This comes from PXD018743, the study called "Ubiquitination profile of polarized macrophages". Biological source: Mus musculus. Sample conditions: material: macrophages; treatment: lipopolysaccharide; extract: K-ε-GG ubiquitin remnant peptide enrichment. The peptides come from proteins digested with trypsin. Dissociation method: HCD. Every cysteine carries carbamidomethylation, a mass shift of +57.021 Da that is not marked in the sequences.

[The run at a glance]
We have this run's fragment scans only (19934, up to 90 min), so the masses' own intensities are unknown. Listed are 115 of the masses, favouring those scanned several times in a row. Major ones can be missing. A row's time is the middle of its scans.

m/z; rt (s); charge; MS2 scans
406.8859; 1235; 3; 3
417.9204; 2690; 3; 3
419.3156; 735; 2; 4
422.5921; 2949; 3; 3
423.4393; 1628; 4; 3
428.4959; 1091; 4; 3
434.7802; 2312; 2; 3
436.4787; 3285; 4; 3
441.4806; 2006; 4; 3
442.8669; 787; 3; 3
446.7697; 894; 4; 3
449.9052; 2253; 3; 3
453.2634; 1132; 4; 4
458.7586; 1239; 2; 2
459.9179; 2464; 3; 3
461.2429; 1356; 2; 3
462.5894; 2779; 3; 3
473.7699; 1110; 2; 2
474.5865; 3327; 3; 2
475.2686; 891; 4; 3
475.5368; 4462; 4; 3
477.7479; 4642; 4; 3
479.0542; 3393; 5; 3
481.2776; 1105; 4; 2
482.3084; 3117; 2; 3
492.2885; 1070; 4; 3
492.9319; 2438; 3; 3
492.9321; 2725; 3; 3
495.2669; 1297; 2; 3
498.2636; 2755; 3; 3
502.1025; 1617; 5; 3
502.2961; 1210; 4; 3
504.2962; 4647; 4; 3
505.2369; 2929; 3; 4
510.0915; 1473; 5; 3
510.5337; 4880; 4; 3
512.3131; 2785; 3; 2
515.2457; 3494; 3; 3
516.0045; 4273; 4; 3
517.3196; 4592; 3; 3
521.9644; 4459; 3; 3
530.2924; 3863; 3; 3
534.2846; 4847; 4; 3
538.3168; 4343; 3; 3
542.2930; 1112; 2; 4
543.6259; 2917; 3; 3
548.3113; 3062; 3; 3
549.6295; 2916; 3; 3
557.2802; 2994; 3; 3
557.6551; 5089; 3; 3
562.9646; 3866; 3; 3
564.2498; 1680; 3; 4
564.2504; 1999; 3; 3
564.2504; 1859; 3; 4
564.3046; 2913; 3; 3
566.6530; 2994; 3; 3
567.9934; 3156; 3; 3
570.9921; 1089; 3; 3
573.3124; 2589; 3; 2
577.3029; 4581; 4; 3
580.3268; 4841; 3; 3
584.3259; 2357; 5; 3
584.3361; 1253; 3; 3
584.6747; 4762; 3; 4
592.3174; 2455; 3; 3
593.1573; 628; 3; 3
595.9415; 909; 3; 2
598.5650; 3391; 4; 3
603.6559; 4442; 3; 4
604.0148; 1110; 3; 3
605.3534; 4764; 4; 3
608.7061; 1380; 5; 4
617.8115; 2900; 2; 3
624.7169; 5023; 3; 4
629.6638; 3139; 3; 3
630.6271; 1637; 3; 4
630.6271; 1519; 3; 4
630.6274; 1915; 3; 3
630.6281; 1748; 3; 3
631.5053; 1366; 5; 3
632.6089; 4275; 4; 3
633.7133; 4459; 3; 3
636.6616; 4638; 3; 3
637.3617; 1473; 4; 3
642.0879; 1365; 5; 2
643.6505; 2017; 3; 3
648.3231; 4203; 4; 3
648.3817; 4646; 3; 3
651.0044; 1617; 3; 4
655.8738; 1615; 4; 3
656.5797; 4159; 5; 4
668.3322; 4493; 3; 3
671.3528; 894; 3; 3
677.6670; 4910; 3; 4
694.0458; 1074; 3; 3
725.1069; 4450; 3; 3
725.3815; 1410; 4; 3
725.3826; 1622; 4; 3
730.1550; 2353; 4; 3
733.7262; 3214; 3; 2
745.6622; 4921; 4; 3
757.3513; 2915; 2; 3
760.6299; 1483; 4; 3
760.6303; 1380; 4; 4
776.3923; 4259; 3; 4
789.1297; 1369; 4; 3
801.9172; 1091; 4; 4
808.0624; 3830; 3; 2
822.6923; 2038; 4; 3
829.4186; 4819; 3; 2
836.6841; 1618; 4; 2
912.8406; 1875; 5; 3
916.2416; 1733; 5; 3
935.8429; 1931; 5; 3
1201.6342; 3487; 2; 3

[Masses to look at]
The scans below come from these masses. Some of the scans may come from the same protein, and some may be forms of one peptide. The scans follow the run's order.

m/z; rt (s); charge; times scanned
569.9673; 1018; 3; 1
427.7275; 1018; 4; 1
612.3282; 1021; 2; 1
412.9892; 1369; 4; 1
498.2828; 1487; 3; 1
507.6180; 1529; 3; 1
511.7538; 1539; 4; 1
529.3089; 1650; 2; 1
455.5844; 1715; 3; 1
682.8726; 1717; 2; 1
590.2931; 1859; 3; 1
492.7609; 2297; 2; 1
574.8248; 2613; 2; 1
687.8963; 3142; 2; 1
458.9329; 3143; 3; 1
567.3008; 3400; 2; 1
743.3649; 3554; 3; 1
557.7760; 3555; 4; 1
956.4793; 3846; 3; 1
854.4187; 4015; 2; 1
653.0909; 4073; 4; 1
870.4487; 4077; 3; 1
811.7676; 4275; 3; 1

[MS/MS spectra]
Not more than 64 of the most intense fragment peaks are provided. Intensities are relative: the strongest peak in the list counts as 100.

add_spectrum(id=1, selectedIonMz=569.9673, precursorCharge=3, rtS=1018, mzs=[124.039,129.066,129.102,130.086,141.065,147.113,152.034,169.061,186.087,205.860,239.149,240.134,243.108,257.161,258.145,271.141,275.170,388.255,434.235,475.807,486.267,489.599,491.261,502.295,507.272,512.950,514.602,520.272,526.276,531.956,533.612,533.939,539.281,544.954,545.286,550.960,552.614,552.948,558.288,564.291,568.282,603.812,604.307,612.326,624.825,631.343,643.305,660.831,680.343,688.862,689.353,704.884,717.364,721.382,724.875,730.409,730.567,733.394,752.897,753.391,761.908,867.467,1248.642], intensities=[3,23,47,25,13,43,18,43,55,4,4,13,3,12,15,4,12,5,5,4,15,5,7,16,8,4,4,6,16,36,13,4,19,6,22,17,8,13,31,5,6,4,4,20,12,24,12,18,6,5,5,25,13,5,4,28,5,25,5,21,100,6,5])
Labelled peaks: 147.11 is y1, 275.17 is y2, 388.26 is y3, 502.30 is y4, 631.34 is y5, 730.41 is y6, 867.47 is y7, 434.24 is y7^2+, 491.26 is y8^2+, 612.33 is y9^2+, 733.39 is y10^2+, 761.91 is y11^2+, 550.96 is y12^3+, 186.09 is b2, 243.11 is b3, 539.28 is b8^2+, 660.83 is b10^2+, 717.36 is b11^2+, 129.10 is y1-H2O, 130.09 is y1-NH3, 257.16 is y2-H2O, 258.15 is y2-NH3, 724.88 is y10-NH3^2+, 752.90 is y11-H2O^2+, 753.39 is y11-NH3^2+, 169.06 is b2-NH3, 564.29 is precursor-NH3^3+
Sequence: GQGK[+114.0429]K[+114.0429]NHVENLQK [probable]

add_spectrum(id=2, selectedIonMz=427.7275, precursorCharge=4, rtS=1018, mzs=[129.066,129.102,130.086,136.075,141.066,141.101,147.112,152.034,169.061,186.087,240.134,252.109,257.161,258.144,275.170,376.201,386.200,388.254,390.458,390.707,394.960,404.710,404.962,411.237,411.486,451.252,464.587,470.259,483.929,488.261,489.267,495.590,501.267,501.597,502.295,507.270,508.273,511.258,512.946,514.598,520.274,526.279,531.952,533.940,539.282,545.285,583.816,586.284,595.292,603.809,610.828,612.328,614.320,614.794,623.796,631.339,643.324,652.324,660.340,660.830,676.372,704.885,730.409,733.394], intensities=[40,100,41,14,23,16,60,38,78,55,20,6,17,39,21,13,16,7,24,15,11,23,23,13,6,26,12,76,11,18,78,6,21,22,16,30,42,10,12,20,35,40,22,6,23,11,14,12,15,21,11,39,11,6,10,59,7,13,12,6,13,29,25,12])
The same neutral mass as scan 1, at another charge and at about the same time. The peaks in common include scan 1's y1, y2, y3, y4, y5, y6, y9^2+ and y10^2+.
Labelled peaks: 147.11 is y1, 275.17 is y2, 388.25 is y3, 502.30 is y4, 631.34 is y5, 730.41 is y6, 612.33 is y9^2+, 733.39 is y10^2+, 489.27 is y10^3+, 508.27 is y11^3+, 186.09 is b2, 539.28 is b8^2+, 603.81 is b9^2+, 660.83 is b10^2+, 129.10 is y1-H2O, 130.09 is y1-NH3, 257.16 is y2-H2O, 258.14 is y2-NH3, 614.32 is y5-NH3, 169.06 is b2-NH3, 595.29 is b9-NH3^2+, 252.11 is NH internal
Sequence: GQGK[+114.0429]K[+114.0429]NHVENLQK [probable]

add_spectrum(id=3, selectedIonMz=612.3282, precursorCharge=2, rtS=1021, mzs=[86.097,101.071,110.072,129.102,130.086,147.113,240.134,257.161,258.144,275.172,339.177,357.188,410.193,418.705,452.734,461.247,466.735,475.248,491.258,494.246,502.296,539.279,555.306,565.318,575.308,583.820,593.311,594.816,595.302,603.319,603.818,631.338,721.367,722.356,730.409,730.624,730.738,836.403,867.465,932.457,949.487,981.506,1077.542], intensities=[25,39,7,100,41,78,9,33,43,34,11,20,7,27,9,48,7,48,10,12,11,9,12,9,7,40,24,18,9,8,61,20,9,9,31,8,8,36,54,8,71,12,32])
Compared with scan 1, this peptide measures about 484.24 Da lighter. The peaks in common include that scan's y1, y2, y4, y5, y6, y7 and y8^2+. Shifted by that mass, divided by the ion's charge: scan 1's b10^2+ to 418.71 (b6^2+ here), b11^2+ to 475.25 (b7^2+ here).
Labelled peaks: 147.11 is y1, 275.17 is y2, 502.30 is y4, 631.34 is y5, 730.41 is y6, 867.47 is y7, 981.51 is y8, 491.26 is y8^2+, 357.19 is b2, 494.25 is b3, 593.31 is b4, 722.36 is b5, 836.40 is b6, 418.71 is b6^2+, 949.49 is b7, 475.25 is b7^2+, 1077.54 is b8, 539.28 is b8^2+, 129.10 is y1-H2O, 130.09 is y1-NH3, 257.16 is y2-H2O, 258.14 is y2-NH3, 339.18 is b2-H2O, 575.31 is b4-H2O, 410.19 is b6-NH3^2+, 932.46 is b7-NH3, 466.74 is b7-NH3^2+, 565.32 is a4, 603.32 is precursor-H2O^2+, 603.82 is precursor-NH3^2+, 86.10 is imm(L/I), 101.07 is imm(Q), 110.07 is imm(H)
Sequence: K[+114.0429]NHVENLQK [confident]

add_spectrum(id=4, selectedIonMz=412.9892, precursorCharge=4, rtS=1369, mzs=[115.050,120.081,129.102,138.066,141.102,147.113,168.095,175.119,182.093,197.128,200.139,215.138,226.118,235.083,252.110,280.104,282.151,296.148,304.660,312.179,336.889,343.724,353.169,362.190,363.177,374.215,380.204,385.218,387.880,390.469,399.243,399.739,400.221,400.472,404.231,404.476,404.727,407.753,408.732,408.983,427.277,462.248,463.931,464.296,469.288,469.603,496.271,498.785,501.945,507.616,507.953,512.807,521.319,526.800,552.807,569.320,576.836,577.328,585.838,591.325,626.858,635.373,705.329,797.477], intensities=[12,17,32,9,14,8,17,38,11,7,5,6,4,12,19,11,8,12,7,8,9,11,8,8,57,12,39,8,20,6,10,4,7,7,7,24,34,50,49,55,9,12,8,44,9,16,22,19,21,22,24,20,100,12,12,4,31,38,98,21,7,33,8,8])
Labelled peaks: 175.12 is y1, 343.72 is y4^2+, 407.75 is y5^2+, 464.30 is y6^2+, 521.32 is y7^2+, 585.84 is y8^2+, 635.37 is y9^2+, 469.60 is y10^3+, 507.62 is y11^3+, 380.20 is b3, 304.66 is b5^2+, 427.28 is y3-NH3, 797.48 is y5-NH3, 399.24 is y5-NH3^2+, 512.81 is y7-NH3^2+, 576.84 is y8-H2O^2+, 577.33 is y8-NH3^2+, 626.86 is y9-NH3^2+, 226.12 is b2-NH3, 362.19 is b3-H2O, 363.18 is b3-NH3, 182.09 is b3-NH3^2+, 462.25 is b4-NH3, 296.15 is b5-NH3^2+, 705.33 is b6-NH3, 353.17 is b6-NH3^2+, 408.73 is precursor-NH3^4+, 252.11 is NH internal, 408.98 is precursor-NH3^4+ 13C, 507.95 is y11^3+ 13C
Sequence: KNHVENLQK[+114.0429]LRR [confident]

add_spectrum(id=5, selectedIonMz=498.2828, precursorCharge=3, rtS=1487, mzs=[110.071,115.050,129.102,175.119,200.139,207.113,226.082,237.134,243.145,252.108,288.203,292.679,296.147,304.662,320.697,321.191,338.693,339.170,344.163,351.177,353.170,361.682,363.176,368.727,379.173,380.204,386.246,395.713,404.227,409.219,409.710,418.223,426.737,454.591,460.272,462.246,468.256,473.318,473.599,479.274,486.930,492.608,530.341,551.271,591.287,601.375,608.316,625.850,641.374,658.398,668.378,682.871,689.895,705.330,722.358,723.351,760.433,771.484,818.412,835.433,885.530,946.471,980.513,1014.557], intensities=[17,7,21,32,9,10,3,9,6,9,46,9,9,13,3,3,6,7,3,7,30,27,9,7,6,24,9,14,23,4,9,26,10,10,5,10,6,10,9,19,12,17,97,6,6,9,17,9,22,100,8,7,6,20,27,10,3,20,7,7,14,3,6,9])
Compared with scan 4, the neutral mass is about 156.10 Da lighter. The peaks in common include that scan's b3, b5^2+ and y1. Moved by the same mass, divided by the ion's charge: scan 4's y6^2+ to 386.25 (y5^2+ here).
Labelled peaks: 175.12 is y1, 288.20 is y2, 530.34 is y3, 658.40 is y4, 771.48 is y5, 386.25 is y5^2+, 885.53 is y6, 1014.56 is y7, 625.85 is y9^2+, 682.87 is y10^2+, 243.15 is b2, 380.20 is b3, 479.27 is b4, 608.32 is b5, 304.66 is b5^2+, 722.36 is b6, 361.68 is b6^2+, 835.43 is b7, 418.22 is b7^2+, 641.37 is y4-NH3, 321.19 is y4-NH3^2+, 363.18 is b3-NH3, 462.25 is b4-NH3, 591.29 is b5-NH3, 296.15 is b5-NH3^2+, 705.33 is b6-NH3, 353.17 is b6-NH3^2+, 818.41 is b7-NH3, 409.22 is b7-H2O^2+, 409.71 is b7-NH3^2+, 946.47 is b8-NH3, 492.61 is precursor-NH3^3+, 237.13 is HV internal, 252.11 is NH internal, 351.18 is NHV internal, 110.07 is imm(H)
Sequence: KNHVENLQK[+114.0429]LR [confident]

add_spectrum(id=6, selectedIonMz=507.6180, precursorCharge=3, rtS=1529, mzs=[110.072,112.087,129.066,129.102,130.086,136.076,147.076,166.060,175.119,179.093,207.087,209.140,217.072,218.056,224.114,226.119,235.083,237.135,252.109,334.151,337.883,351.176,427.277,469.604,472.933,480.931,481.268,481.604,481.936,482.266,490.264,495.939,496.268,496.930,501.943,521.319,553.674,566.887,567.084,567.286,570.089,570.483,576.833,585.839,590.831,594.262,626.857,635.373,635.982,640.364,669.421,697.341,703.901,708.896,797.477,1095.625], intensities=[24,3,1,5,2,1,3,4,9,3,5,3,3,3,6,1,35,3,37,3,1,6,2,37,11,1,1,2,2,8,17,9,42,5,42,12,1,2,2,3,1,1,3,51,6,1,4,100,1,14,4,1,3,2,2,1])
Compared with scan 4, this peptide measures about 128.10 Da lighter. Recurring here: that scan's y1, y7^2+, y8^2+, y9^2+ and y10^3+. Shifted by that mass: that scan's b3 to 252.11 (b2 here).
Labelled peaks: 175.12 is y1, 521.32 is y7^2+, 585.84 is y8^2+, 635.37 is y9^2+, 703.90 is y10^2+, 469.60 is y10^3+, 252.11 is b2, 351.18 is b3, 594.26 is b5, 427.28 is y3-NH3, 669.42 is y4-NH3, 797.48 is y5-NH3, 576.83 is y8-H2O^2+, 626.86 is y9-NH3^2+, 235.08 is b2-NH3, 334.15 is b3-NH3, 224.11 is a2, 501.94 is precursor-NH3^3+, 209.14 is HV-CO internal, 237.14 is HV internal, 110.07 is imm(H), 112.09 is imm(R-NH3)
Sequence: NHVENLQK[+114.0429]LRR [confident]

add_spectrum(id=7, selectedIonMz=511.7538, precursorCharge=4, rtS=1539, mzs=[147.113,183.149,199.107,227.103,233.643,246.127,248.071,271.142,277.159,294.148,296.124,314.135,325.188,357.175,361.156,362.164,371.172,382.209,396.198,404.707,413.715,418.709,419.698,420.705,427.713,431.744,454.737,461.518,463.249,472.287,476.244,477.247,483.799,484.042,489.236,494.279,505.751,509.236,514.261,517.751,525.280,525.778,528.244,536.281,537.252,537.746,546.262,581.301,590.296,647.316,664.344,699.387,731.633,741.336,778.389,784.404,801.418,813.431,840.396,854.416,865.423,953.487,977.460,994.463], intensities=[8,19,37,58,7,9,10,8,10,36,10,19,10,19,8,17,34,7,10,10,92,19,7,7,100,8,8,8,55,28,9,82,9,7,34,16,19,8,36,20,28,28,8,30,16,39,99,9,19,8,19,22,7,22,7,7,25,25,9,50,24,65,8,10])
Labelled peaks: 147.11 is y1, 294.15 is y2, 536.28 is y3, 664.34 is y4, 778.39 is y5, 865.42 is y6, 994.46 is y7, 546.26 is y8^2+, 581.30 is b5, 741.34 is b6, 371.17 is b6^2+, 854.42 is b7, 427.71 is b7^2+, 953.49 is b8, 477.25 is b8^2+, 525.78 is b9^2+, 590.30 is b10^2+, 472.29 is y3-CH4SO, 647.32 is y4-NH3, 801.42 is y6-CH4SO, 514.26 is y8-CH4SO^2+, 537.25 is y8-H2O^2+, 537.75 is y8-NH3^2+, 362.16 is b6-H2O^2+, 418.71 is b7-H2O^2+, 199.11 is PE-CO internal, 227.10 is PE internal, 248.07 is SC internal, 296.12 is PES-H2O internal, 314.14 is PES internal, 361.16 is SCL internal
Sequence: HKEVSCLVPESNQK[+114.0429]M[+15.9949]K [confident]

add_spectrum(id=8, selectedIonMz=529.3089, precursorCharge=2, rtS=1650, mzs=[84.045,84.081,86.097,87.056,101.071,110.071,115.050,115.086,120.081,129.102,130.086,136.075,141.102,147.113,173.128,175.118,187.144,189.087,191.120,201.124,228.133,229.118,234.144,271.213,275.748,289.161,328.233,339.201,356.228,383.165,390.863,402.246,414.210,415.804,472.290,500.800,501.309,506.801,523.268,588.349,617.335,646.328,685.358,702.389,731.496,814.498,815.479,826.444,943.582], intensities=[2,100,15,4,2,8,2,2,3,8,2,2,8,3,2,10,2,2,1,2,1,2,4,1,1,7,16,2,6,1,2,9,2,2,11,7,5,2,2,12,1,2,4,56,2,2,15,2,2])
Labelled peaks: 175.12 is y1, 289.16 is y2, 402.25 is y3, 501.31 is y4, 588.35 is y5, 702.39 is y6, 815.48 is y7, 356.23 is b2, 685.36 is y6-NH3, 339.20 is b2-NH3, 328.23 is a2, 228.13 is IN internal, 86.10 is imm(L/I), 87.06 is imm(N)
Sequence: K[+114.0429]INSVINR [confident]

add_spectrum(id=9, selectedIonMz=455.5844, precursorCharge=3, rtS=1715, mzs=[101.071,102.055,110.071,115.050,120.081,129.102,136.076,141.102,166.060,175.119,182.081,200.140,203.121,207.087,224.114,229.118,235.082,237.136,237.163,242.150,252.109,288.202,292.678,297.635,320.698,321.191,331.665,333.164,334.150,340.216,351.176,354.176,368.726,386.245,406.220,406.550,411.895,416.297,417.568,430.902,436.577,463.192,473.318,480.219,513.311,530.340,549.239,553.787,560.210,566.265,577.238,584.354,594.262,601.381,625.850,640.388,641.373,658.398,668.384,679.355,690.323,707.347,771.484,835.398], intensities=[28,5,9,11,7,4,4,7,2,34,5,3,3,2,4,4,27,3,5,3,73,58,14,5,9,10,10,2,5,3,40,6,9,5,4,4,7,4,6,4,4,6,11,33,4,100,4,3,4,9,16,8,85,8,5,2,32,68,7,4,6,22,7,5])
Compared with scan 5, this peptide measures about 128.10 Da lighter. Recurring here: that scan's y1, y2, y3, y4, y5, y5^2+ and y9^2+. Moved by the same mass, divided by the ion's charge: that scan's b3 to 252.11 (b2 here), b4 to 351.18 (b3 here), b5 to 480.22 (b4 here), b6 to 594.26 (b5 here), b6^2+ to 297.64 (b5^2+ here).
Labelled peaks: 175.12 is y1, 288.20 is y2, 530.34 is y3, 658.40 is y4, 771.48 is y5, 386.25 is y5^2+, 625.85 is y9^2+, 417.57 is y9^3+, 252.11 is b2, 351.18 is b3, 480.22 is b4, 594.26 is b5, 297.64 is b5^2+, 707.35 is b6, 354.18 is b6^2+, 835.40 is b7, 513.31 is y3-NH3, 640.39 is y4-H2O, 641.37 is y4-NH3, 321.19 is y4-NH3^2+, 235.08 is b2-NH3, 333.16 is b3-H2O, 334.15 is b3-NH3, 463.19 is b4-NH3, 577.24 is b5-NH3, 690.32 is b6-NH3, 224.11 is a2, 566.27 is a5, 679.36 is a6, 229.12 is VE internal, 237.14 is HV internal, 242.15 is LQ internal, 101.07 is imm(Q), 102.06 is imm(E), 110.07 is imm(H)
Sequence: NHVENLQK[+114.0429]LR [confident]

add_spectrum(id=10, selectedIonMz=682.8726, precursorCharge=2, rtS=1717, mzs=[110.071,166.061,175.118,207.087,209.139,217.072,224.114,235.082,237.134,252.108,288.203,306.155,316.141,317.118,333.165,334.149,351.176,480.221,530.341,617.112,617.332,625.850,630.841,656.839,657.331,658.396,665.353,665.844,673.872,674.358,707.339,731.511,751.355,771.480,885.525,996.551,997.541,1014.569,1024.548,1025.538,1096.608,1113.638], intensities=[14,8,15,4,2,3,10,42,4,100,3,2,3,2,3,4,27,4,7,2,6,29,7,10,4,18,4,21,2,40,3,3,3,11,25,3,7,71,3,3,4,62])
The same neutral mass as scan 9, at another charge and at about the same time. Shared peaks include that scan's b4, b6, y1, y2, y3, y4, y5 and y9^2+.
Labelled peaks: 175.12 is y1, 288.20 is y2, 530.34 is y3, 658.40 is y4, 771.48 is y5, 885.53 is y6, 1014.57 is y7, 1113.64 is y8, 625.85 is y9^2+, 252.11 is b2, 351.18 is b3, 480.22 is b4, 707.34 is b6, 996.55 is y7-H2O, 997.54 is y7-NH3, 1096.61 is y8-NH3, 617.33 is y9-NH3^2+, 235.08 is b2-NH3, 333.17 is b3-H2O, 334.15 is b3-NH3, 224.11 is a2, 673.87 is precursor-H2O^2+, 674.36 is precursor-NH3^2+, 209.14 is HV-CO internal, 237.13 is HV internal, 110.07 is imm(H)
Sequence: NHVENLQK[+114.0429]LR [confident]

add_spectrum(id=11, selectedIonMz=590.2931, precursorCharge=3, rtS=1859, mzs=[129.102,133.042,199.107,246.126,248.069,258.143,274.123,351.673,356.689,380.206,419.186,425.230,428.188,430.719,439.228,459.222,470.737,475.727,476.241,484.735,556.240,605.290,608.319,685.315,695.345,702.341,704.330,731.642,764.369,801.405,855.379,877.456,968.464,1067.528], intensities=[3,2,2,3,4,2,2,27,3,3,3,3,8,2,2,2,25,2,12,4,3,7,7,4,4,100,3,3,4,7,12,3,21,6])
Labelled peaks: 476.24 is y4, 605.29 is y5, 702.34 is y6, 351.67 is y6^2+, 801.41 is y7, 380.21 is b2, 608.32 is b4, 695.35 is b5, 855.38 is b6, 428.19 is b6^2+, 968.46 is b7, 484.74 is b7^2+, 1067.53 is b8, 129.10 is y1-H2O, 258.14 is y2-NH3, 459.22 is y4-NH3, 685.32 is y6-NH3, 246.13 is b3-H2O^2+, 419.19 is b6-H2O^2+, 475.73 is b7-H2O^2+, 248.07 is SC internal, 274.12 is CL internal, 133.04 is imm(C(cam))
Sequence: HK[+114.0429]EVSCLVPESNQK [confident]

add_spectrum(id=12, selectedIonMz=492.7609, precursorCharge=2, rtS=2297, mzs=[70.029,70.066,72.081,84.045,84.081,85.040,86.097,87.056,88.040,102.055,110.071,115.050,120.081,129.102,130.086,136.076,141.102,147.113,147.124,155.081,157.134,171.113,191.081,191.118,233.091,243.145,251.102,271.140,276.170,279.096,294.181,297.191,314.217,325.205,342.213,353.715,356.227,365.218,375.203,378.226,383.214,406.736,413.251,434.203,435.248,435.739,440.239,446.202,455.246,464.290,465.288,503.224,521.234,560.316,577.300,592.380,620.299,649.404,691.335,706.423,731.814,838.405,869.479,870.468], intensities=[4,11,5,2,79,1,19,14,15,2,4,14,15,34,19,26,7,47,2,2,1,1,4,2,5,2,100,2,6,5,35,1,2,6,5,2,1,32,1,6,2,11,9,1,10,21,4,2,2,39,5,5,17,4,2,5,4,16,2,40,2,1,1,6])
Labelled peaks: 147.11 is y1, 294.18 is y2, 365.22 is y3, 464.29 is y4, 706.42 is y5, 353.72 is y5^2+, 869.48 is y6, 435.25 is y6^2+, 279.10 is b2, 521.23 is b3, 620.30 is b4, 691.34 is b5, 838.41 is b6, 129.10 is y1-H2O, 130.09 is y1-NH3, 276.17 is y2-H2O, 503.22 is b3-H2O, 88.04 is a1, 251.10 is a2, 171.11 is VA internal, 314.22 is K[+114.0429]V-CO internal, 342.21 is K[+114.0429]V internal, 413.25 is K[+114.0429]VA internal, 560.32 is K[+114.0429]VAF internal, 72.08 is imm(V), 84.08 is imm(K-NH3), 120.08 is imm(F), 136.08 is imm(Y)
Sequence: DYK[+114.0429]VAFK [confident]

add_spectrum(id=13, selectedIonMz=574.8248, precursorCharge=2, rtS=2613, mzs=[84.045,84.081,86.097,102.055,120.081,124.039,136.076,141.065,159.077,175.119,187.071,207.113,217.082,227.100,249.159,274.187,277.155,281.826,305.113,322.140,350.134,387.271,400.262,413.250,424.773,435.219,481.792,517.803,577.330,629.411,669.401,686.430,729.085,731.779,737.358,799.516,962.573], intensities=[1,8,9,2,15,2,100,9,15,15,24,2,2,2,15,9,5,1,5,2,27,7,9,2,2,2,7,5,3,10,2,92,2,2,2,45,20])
Labelled peaks: 175.12 is y1, 274.19 is y2, 387.27 is y3, 629.41 is y4, 686.43 is y5, 799.52 is y6, 400.26 is y6^2+, 962.57 is y7, 481.79 is y7^2+, 187.07 is b2, 350.13 is b3, 669.40 is y5-NH3, 159.08 is a2, 322.14 is a3, 249.16 is YL-CO internal, 277.16 is YL internal, 413.25 is LGK[+114.0429] internal, 84.05 is imm(E-H2O), 86.10 is imm(L/I), 102.06 is imm(E), 136.08 is imm(Y)
Sequence: GEYLGK[+114.0429]LVR [confident]

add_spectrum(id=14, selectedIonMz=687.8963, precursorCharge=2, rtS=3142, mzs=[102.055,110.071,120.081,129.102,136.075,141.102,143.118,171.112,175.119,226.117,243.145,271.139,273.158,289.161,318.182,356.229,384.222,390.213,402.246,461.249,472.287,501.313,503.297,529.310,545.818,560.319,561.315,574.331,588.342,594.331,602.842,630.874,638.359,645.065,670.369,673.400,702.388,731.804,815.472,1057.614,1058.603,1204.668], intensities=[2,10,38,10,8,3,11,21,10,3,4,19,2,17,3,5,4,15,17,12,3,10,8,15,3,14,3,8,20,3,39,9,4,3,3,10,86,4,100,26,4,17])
Compared with scan 8, this peptide measures about 317.17 Da heavier. Shared peaks include that scan's y1, y2, y3, y4, y5, y6 and y7. Moved by the same mass: scan 8's b2 to 673.40 (b5 here).
Labelled peaks: 175.12 is y1, 289.16 is y2, 402.25 is y3, 501.31 is y4, 588.34 is y5, 702.39 is y6, 815.47 is y7, 1057.61 is y8, 529.31 is y8^2+, 1204.67 is y9, 602.84 is y9^2+, 638.36 is y10^2+, 171.11 is b2, 318.18 is b3, 560.32 is b4, 673.40 is b5, 594.33 is y9-NH3^2+, 143.12 is a2, 356.23 is K[+114.0429]I internal, 390.21 is FK[+114.0429] internal, 461.25 is AFK[+114.0429] internal, 503.30 is FK[+114.0429]I internal, 574.33 is AFK[+114.0429]I internal, 120.08 is imm(F)
Sequence: VAFK[+114.0429]INSVINR [confident]

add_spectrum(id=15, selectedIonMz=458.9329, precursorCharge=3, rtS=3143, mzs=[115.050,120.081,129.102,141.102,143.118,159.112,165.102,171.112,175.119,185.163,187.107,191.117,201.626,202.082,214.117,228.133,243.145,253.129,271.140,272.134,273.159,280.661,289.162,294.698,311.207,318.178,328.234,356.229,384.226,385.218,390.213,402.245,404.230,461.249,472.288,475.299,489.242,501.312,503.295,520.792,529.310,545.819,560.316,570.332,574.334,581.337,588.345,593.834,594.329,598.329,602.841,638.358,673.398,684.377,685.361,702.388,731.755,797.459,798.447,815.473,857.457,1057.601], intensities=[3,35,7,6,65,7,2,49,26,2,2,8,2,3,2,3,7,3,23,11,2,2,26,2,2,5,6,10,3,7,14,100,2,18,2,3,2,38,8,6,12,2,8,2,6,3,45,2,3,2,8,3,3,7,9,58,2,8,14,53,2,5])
Same neutral mass as scan 14, at another charge and at about the same time. Shared peaks include that scan's y4, y5, y6, y7, y8, y8^2+, y9^2+ and y10^2+.
Labelled peaks: 175.12 is y1, 289.16 is y2, 402.25 is y3, 201.63 is y3^2+, 501.31 is y4, 588.35 is y5, 702.39 is y6, 815.47 is y7, 1057.60 is y8, 529.31 is y8^2+, 602.84 is y9^2+, 638.36 is y10^2+, 171.11 is b2, 318.18 is b3, 560.32 is b4, 280.66 is b4^2+, 673.40 is b5, 272.13 is y2-NH3, 385.22 is y3-NH3, 570.33 is y5-H2O, 684.38 is y6-H2O, 685.36 is y6-NH3, 797.46 is y7-H2O, 798.45 is y7-NH3, 520.79 is y8-NH3^2+, 593.83 is y9-H2O^2+, 594.33 is y9-NH3^2+, 857.46 is b7-NH3, 143.12 is a2, 159.11 is SV-CO internal, 187.11 is SV internal, 202.08 is NS internal, 228.13 is IN internal, 328.23 is K[+114.0429]I-CO internal, 356.23 is K[+114.0429]I internal, 390.21 is FK[+114.0429] internal, 461.25 is AFK[+114.0429] internal, 503.30 is FK[+114.0429]I internal, 574.33 is AFK[+114.0429]I internal, 120.08 is imm(F)
Sequence: VAFK[+114.0429]INSVINR [confident]

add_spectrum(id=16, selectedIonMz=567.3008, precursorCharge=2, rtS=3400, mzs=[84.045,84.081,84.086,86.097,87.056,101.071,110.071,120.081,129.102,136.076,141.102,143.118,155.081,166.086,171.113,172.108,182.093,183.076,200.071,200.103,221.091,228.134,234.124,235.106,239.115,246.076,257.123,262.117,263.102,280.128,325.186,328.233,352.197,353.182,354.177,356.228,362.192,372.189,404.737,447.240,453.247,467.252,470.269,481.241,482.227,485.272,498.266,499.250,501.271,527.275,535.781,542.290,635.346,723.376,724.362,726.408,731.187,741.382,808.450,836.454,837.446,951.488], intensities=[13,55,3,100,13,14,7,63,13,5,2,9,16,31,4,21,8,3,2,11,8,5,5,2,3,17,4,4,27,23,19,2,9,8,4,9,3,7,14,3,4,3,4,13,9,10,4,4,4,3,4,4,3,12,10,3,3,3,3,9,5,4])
Labelled peaks: 166.09 is y1, 280.13 is y2, 635.35 is y4, 200.10 is b2, 257.12 is b3, 499.25 is b5, 741.38 is b6, 262.12 is y2-H2O, 263.10 is y2-NH3, 182.09 is b2-H2O, 183.08 is b2-NH3, 239.12 is b3-H2O, 352.20 is b4-H2O, 353.18 is b4-NH3, 481.24 is b5-H2O, 482.23 is b5-NH3, 723.38 is b6-H2O, 724.36 is b6-NH3, 362.19 is b6-H2O^2+, 836.45 is b7-H2O, 837.45 is b7-NH3, 951.49 is b8-NH3, 101.07 is a1, 172.11 is a2, 143.12 is GL-CO internal, 171.11 is GL internal, 228.13 is IN internal, 328.23 is K[+114.0429]I-CO internal, 354.18 is EK[+114.0429]-H2O internal, 356.23 is K[+114.0429]I internal, 372.19 is EK[+114.0429] internal, 470.27 is K[+114.0429]IN internal, 485.27 is LEK[+114.0429] internal, 542.29 is GLEK[+114.0429] internal, 84.05 is imm(E-H2O), 86.10 is imm(L/I), 87.06 is imm(N), 120.08 is imm(F)
Sequence: QAGLEK[+114.0429]INF [confident]

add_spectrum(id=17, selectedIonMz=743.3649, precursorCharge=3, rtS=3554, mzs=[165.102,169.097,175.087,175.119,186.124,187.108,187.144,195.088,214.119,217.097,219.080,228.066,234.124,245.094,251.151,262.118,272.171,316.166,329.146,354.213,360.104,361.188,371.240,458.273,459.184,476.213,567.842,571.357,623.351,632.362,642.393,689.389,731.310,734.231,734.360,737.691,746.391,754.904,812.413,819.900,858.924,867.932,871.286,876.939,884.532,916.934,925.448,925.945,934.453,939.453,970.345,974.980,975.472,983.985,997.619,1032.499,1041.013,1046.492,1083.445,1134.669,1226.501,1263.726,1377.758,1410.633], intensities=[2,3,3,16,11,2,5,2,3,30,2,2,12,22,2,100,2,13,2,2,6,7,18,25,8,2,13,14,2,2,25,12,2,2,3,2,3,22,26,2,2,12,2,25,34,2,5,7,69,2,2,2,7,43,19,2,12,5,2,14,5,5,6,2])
Labelled peaks: 175.12 is y1, 371.24 is y3, 186.12 is y3^2+, 458.27 is y4, 571.36 is y5, 642.39 is y6, 884.53 is y7, 997.62 is y8, 1134.67 is y9, 567.84 is y9^2+, 1263.73 is y10, 632.36 is y10^2+, 1377.76 is y11, 689.39 is y11^2+, 754.90 is y12^2+, 812.41 is y13^2+, 876.94 is y14^2+, 934.45 is y15^2+, 983.99 is y16^2+, 1041.01 is y17^2+, 262.12 is b2, 361.19 is b3, 476.21 is b4, 354.21 is y3-NH3, 623.35 is y10-H2O^2+, 746.39 is y12-NH3^2+, 867.93 is y14-H2O^2+, 925.45 is y15-H2O^2+, 925.95 is y15-NH3^2+, 974.98 is y16-H2O^2+, 975.47 is y16-NH3^2+, 1032.50 is y17-NH3^2+, 245.09 is b2-NH3, 459.18 is b4-NH3, 234.12 is a2, 737.69 is precursor-NH3^3+, 214.12 is NV internal, 251.15 is HI internal, 329.15 is NVD internal, 360.10 is DED internal
Sequence: FNVDEDMNEHIK[+114.0429]ALSPVR [confident]

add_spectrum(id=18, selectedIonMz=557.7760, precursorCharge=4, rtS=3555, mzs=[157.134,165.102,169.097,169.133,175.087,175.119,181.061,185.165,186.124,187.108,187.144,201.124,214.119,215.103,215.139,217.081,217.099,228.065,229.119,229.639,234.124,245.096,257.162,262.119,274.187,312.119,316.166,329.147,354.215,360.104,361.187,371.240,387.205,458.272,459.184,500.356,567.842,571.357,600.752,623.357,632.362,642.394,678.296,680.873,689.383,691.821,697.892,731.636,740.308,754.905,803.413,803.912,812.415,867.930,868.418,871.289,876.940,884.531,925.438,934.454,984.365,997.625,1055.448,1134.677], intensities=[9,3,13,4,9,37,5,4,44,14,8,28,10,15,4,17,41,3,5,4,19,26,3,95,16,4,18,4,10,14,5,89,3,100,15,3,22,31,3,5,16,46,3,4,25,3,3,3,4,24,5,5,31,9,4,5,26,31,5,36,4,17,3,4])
The same neutral mass as scan 17, at another charge and at about the same time. Recurring here: that scan's y9, y9^2+, y10^2+, y11^2+, y12^2+, y13^2+, y14^2+ and y15^2+.
Labelled peaks: 175.12 is y1, 274.19 is y2, 371.24 is y3, 186.12 is y3^2+, 458.27 is y4, 229.64 is y4^2+, 571.36 is y5, 642.39 is y6, 884.53 is y7, 1134.68 is y9, 567.84 is y9^2+, 632.36 is y10^2+, 689.38 is y11^2+, 754.91 is y12^2+, 812.42 is y13^2+, 876.94 is y14^2+, 934.45 is y15^2+, 262.12 is b2, 361.19 is b3, 257.16 is y2-NH3, 354.22 is y3-NH3, 623.36 is y10-H2O^2+, 680.87 is y11-NH3^2+, 803.41 is y13-H2O^2+, 867.93 is y14-H2O^2+, 868.42 is y14-NH3^2+, 925.44 is y15-H2O^2+, 459.18 is b4-NH3, 234.12 is a2, 187.11 is VD-CO internal, 201.12 is LS internal, 214.12 is NV internal, 215.10 is VD internal, 329.15 is NVD internal, 360.10 is DED internal, 803.91 is y13-H2O^2+ 13C
Sequence: FNVDEDMNEHIK[+114.0429]ALSPVR [confident]

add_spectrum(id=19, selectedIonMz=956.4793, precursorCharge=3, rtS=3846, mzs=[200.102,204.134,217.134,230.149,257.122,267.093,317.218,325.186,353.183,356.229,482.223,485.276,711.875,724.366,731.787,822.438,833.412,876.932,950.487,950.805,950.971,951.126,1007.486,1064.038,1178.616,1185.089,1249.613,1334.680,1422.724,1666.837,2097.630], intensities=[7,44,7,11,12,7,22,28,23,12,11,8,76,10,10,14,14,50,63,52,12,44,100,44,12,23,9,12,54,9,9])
Labelled peaks: 204.13 is y2, 317.22 is y3, 822.44 is y7, 1178.62 is y10, 1422.72 is y12, 711.88 is y12^2+, 833.41 is y15^2+, 876.93 is y16^2+, 1007.49 is y18^2+, 1064.04 is y19^2+, 1185.09 is y20^2+, 1249.61 is y21^2+, 1334.68 is y23^2+, 200.10 is b2, 257.12 is b3, 353.18 is b4-NH3, 482.22 is b5-NH3, 724.37 is b6-NH3, 950.49 is precursor-H2O^3+, 950.81 is precursor-NH3^3+, 356.23 is K[+114.0429]I internal
Sequence: QAGLEK[+114.0429]INFSGGEPFLQDRGEYLGK [confident]

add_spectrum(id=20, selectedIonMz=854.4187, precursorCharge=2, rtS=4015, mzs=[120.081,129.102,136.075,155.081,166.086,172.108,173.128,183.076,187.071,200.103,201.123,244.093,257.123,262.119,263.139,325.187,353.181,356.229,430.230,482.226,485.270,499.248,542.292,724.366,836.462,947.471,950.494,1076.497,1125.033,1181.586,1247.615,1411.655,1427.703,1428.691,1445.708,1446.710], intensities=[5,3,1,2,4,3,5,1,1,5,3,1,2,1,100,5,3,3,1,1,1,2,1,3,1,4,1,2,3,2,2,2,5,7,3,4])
Against scan 16, this peptide measures about 574.24 Da heavier. The peaks in common include scan 16's b2, b3, b5 and y1.
Labelled peaks: 166.09 is y1, 263.14 is y2, 200.10 is b2, 257.12 is b3, 499.25 is b5, 1445.71 is b13, 183.08 is b2-NH3, 353.18 is b4-NH3, 482.23 is b5-NH3, 724.37 is b6-NH3, 836.46 is b7-H2O, 950.49 is b8-H2O, 1427.70 is b13-H2O, 1428.69 is b13-NH3, 172.11 is a2, 187.07 is GE internal, 244.09 is GGE internal, 262.12 is NF internal, 356.23 is K[+114.0429]I internal, 485.27 is LEK[+114.0429] internal, 542.29 is GLEK[+114.0429] internal, 120.08 is imm(F), 1446.71 is b13 13C
Sequence: QAGLEK[+114.0429]INFSGGEPF [probable]

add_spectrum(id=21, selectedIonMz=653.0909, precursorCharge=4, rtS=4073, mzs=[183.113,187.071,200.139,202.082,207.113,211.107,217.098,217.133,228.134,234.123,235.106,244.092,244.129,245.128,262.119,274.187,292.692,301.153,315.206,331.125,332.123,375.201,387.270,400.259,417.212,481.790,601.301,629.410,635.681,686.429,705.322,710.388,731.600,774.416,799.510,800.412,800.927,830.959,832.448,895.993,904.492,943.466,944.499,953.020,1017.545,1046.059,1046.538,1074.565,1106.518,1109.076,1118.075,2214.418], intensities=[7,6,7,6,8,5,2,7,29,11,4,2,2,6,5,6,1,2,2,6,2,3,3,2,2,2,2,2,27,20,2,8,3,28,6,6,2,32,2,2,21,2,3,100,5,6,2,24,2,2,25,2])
Compared with scan 13, the neutral mass is about 1460.70 Da heavier. Recurring here: that scan's y2, y3, y4, y5, y6, y6^2+ and y7^2+.
Labelled peaks: 274.19 is y2, 387.27 is y3, 629.41 is y4, 315.21 is y4^2+, 686.43 is y5, 799.51 is y6, 400.26 is y6^2+, 481.79 is y7^2+, 710.39 is y11^2+, 774.42 is y12^2+, 830.96 is y13^2+, 904.49 is y14^2+, 953.02 is y15^2+, 635.68 is y15^3+, 1017.55 is y16^2+, 1046.06 is y17^2+, 1074.57 is y18^2+, 1118.08 is y19^2+, 228.13 is b2, 375.20 is b3, 705.32 is b7, 944.50 is y15-NH3^2+, 1109.08 is y19-H2O^2+, 211.11 is b2-NH3, 200.14 is a2, 187.07 is GE internal, 202.08 is SGG internal, 207.11 is FS-CO internal, 217.10 is FS-H2O internal, 217.13 is PF-CO internal, 234.12 is NF-CO internal, 235.11 is FS internal, 244.09 is QD internal, 245.13 is PF internal, 262.12 is NF internal, 331.13 is SGGE internal
Sequence: INFSGGEPFLQDRGEYLGK[+114.0429]LVR [confident]

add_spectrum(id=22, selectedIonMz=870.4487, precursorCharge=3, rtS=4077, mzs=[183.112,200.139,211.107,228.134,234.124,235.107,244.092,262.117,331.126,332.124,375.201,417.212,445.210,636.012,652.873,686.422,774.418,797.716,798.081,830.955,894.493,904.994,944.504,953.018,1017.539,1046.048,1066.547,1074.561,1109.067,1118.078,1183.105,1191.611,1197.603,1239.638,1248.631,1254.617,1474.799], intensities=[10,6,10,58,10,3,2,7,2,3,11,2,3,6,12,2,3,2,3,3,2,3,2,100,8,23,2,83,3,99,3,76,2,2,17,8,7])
The same neutral mass as scan 21, at another charge and at about the same time. The peaks in common include that scan's b3, y12^2+, y13^2+, y15^2+, y16^2+, y17^2+, y18^2+ and y19^2+.
Labelled peaks: 652.87 is y10^2+, 774.42 is y12^2+, 830.96 is y13^2+, 953.02 is y15^2+, 1017.54 is y16^2+, 1046.05 is y17^2+, 1074.56 is y18^2+, 1118.08 is y19^2+, 1191.61 is y20^2+, 1248.63 is y21^2+, 228.13 is b2, 375.20 is b3, 944.50 is y15-NH3^2+, 1109.07 is y19-H2O^2+, 1183.11 is y20-NH3^2+, 1239.64 is y21-H2O^2+, 211.11 is b2-NH3, 445.21 is b4-NH3, 200.14 is a2, 234.12 is NF-CO internal, 235.11 is FS internal, 244.09 is QD internal, 262.12 is NF internal, 331.13 is SGGE internal
Sequence: INFSGGEPFLQDRGEYLGK[+114.0429]LVR [probable]

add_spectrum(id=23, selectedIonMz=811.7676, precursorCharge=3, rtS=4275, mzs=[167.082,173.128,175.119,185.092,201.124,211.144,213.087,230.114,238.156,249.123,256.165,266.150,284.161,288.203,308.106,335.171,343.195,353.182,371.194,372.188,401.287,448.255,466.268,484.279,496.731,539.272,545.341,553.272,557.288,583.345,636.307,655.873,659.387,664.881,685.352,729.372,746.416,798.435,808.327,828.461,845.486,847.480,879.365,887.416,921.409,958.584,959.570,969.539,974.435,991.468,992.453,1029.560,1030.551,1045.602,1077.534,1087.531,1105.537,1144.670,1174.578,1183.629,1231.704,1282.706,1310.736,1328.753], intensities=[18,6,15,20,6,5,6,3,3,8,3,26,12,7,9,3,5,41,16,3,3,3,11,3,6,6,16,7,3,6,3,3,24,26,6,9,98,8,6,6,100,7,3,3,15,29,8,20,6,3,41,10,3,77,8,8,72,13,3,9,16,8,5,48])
Labelled peaks: 175.12 is y1, 288.20 is y2, 401.29 is y3, 545.34 is y5, 659.39 is y6, 746.42 is y7, 845.49 is y8, 1045.60 is y10, 1144.67 is y11, 1231.70 is y12, 1328.75 is y13, 664.88 is y13^2+, 308.11 is b2, 808.33 is b5, 921.41 is b6, 992.45 is b7, 496.73 is b7^2+, 1105.54 is b8, 553.27 is b8^2+, 828.46 is y8-NH3, 1310.74 is y13-H2O, 655.87 is y13-H2O^2+, 974.44 is b7-H2O, 1087.53 is b8-H2O, 636.31 is b10-H2O^2+, 167.08 is PS-H2O internal, 173.13 is SI-CO internal, 185.09 is PS internal, 201.12 is SI internal, 211.14 is LP internal, 266.15 is PSV-H2O internal, 284.16 is PSV internal, 371.19 is PSVS internal, 372.19 is K[+114.0429]E internal, 484.28 is PSVSI internal, 583.35 is PSVSIV internal
Sequence: FCK[+114.0429]EELALPSVSIVSNGSLIR [confident]

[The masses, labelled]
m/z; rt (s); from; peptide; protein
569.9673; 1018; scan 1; GQGK[+114.0429]K[+114.0429]NHVENLQK; Rsad2
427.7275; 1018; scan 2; GQGK[+114.0429]K[+114.0429]NHVENLQK; Rsad2
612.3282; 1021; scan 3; K[+114.0429]NHVENLQK; Rsad2
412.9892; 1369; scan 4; KNHVENLQK[+114.0429]LRR; Rsad2
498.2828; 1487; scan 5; KNHVENLQK[+114.0429]LR; Rsad2
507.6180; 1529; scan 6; NHVENLQK[+114.0429]LRR; Rsad2
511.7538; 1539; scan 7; HKEVSCLVPESNQK[+114.0429]M[+15.9949]K; Rsad2
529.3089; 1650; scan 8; K[+114.0429]INSVINR; Rsad2
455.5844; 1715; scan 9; NHVENLQK[+114.0429]LR; Rsad2
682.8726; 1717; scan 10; NHVENLQK[+114.0429]LR; Rsad2
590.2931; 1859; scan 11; HK[+114.0429]EVSCLVPESNQK; Rsad2
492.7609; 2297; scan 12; DYK[+114.0429]VAFK; Rsad2
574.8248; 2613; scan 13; GEYLGK[+114.0429]LVR; Rsad2
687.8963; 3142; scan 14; VAFK[+114.0429]INSVINR; Rsad2
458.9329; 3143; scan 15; VAFK[+114.0429]INSVINR; Rsad2
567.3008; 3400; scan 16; QAGLEK[+114.0429]INF; Rsad2
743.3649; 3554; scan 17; FNVDEDMNEHIK[+114.0429]ALSPVR; Rsad2
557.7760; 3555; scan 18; FNVDEDMNEHIK[+114.0429]ALSPVR; Rsad2
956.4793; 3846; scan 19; QAGLEK[+114.0429]INFSGGEPFLQDRGEYLGK; Rsad2
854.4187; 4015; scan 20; QAGLEK[+114.0429]INFSGGEPF; Rsad2
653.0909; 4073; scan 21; INFSGGEPFLQDRGEYLGK[+114.0429]LVR; Rsad2
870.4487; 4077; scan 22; INFSGGEPFLQDRGEYLGK[+114.0429]LVR; Rsad2
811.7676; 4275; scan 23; FCK[+114.0429]EELALPSVSIVSNGSLIR; Rsad2

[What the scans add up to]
- Scans 1, 2, 3, 4, 5, 6, 7, 8, 9, 10, 11, 12, 13, 14, 15, 16, 17, 18, 19, 20, 21, 22 and 23: 18 peptides of S-adenosylmethionine-dependent nucleotide dehydratase RSAD2 (Rsad2, Q8CBB9). These scans cover residues 115-163, 195-210, 214-245 and 284-299 of its 362 residues.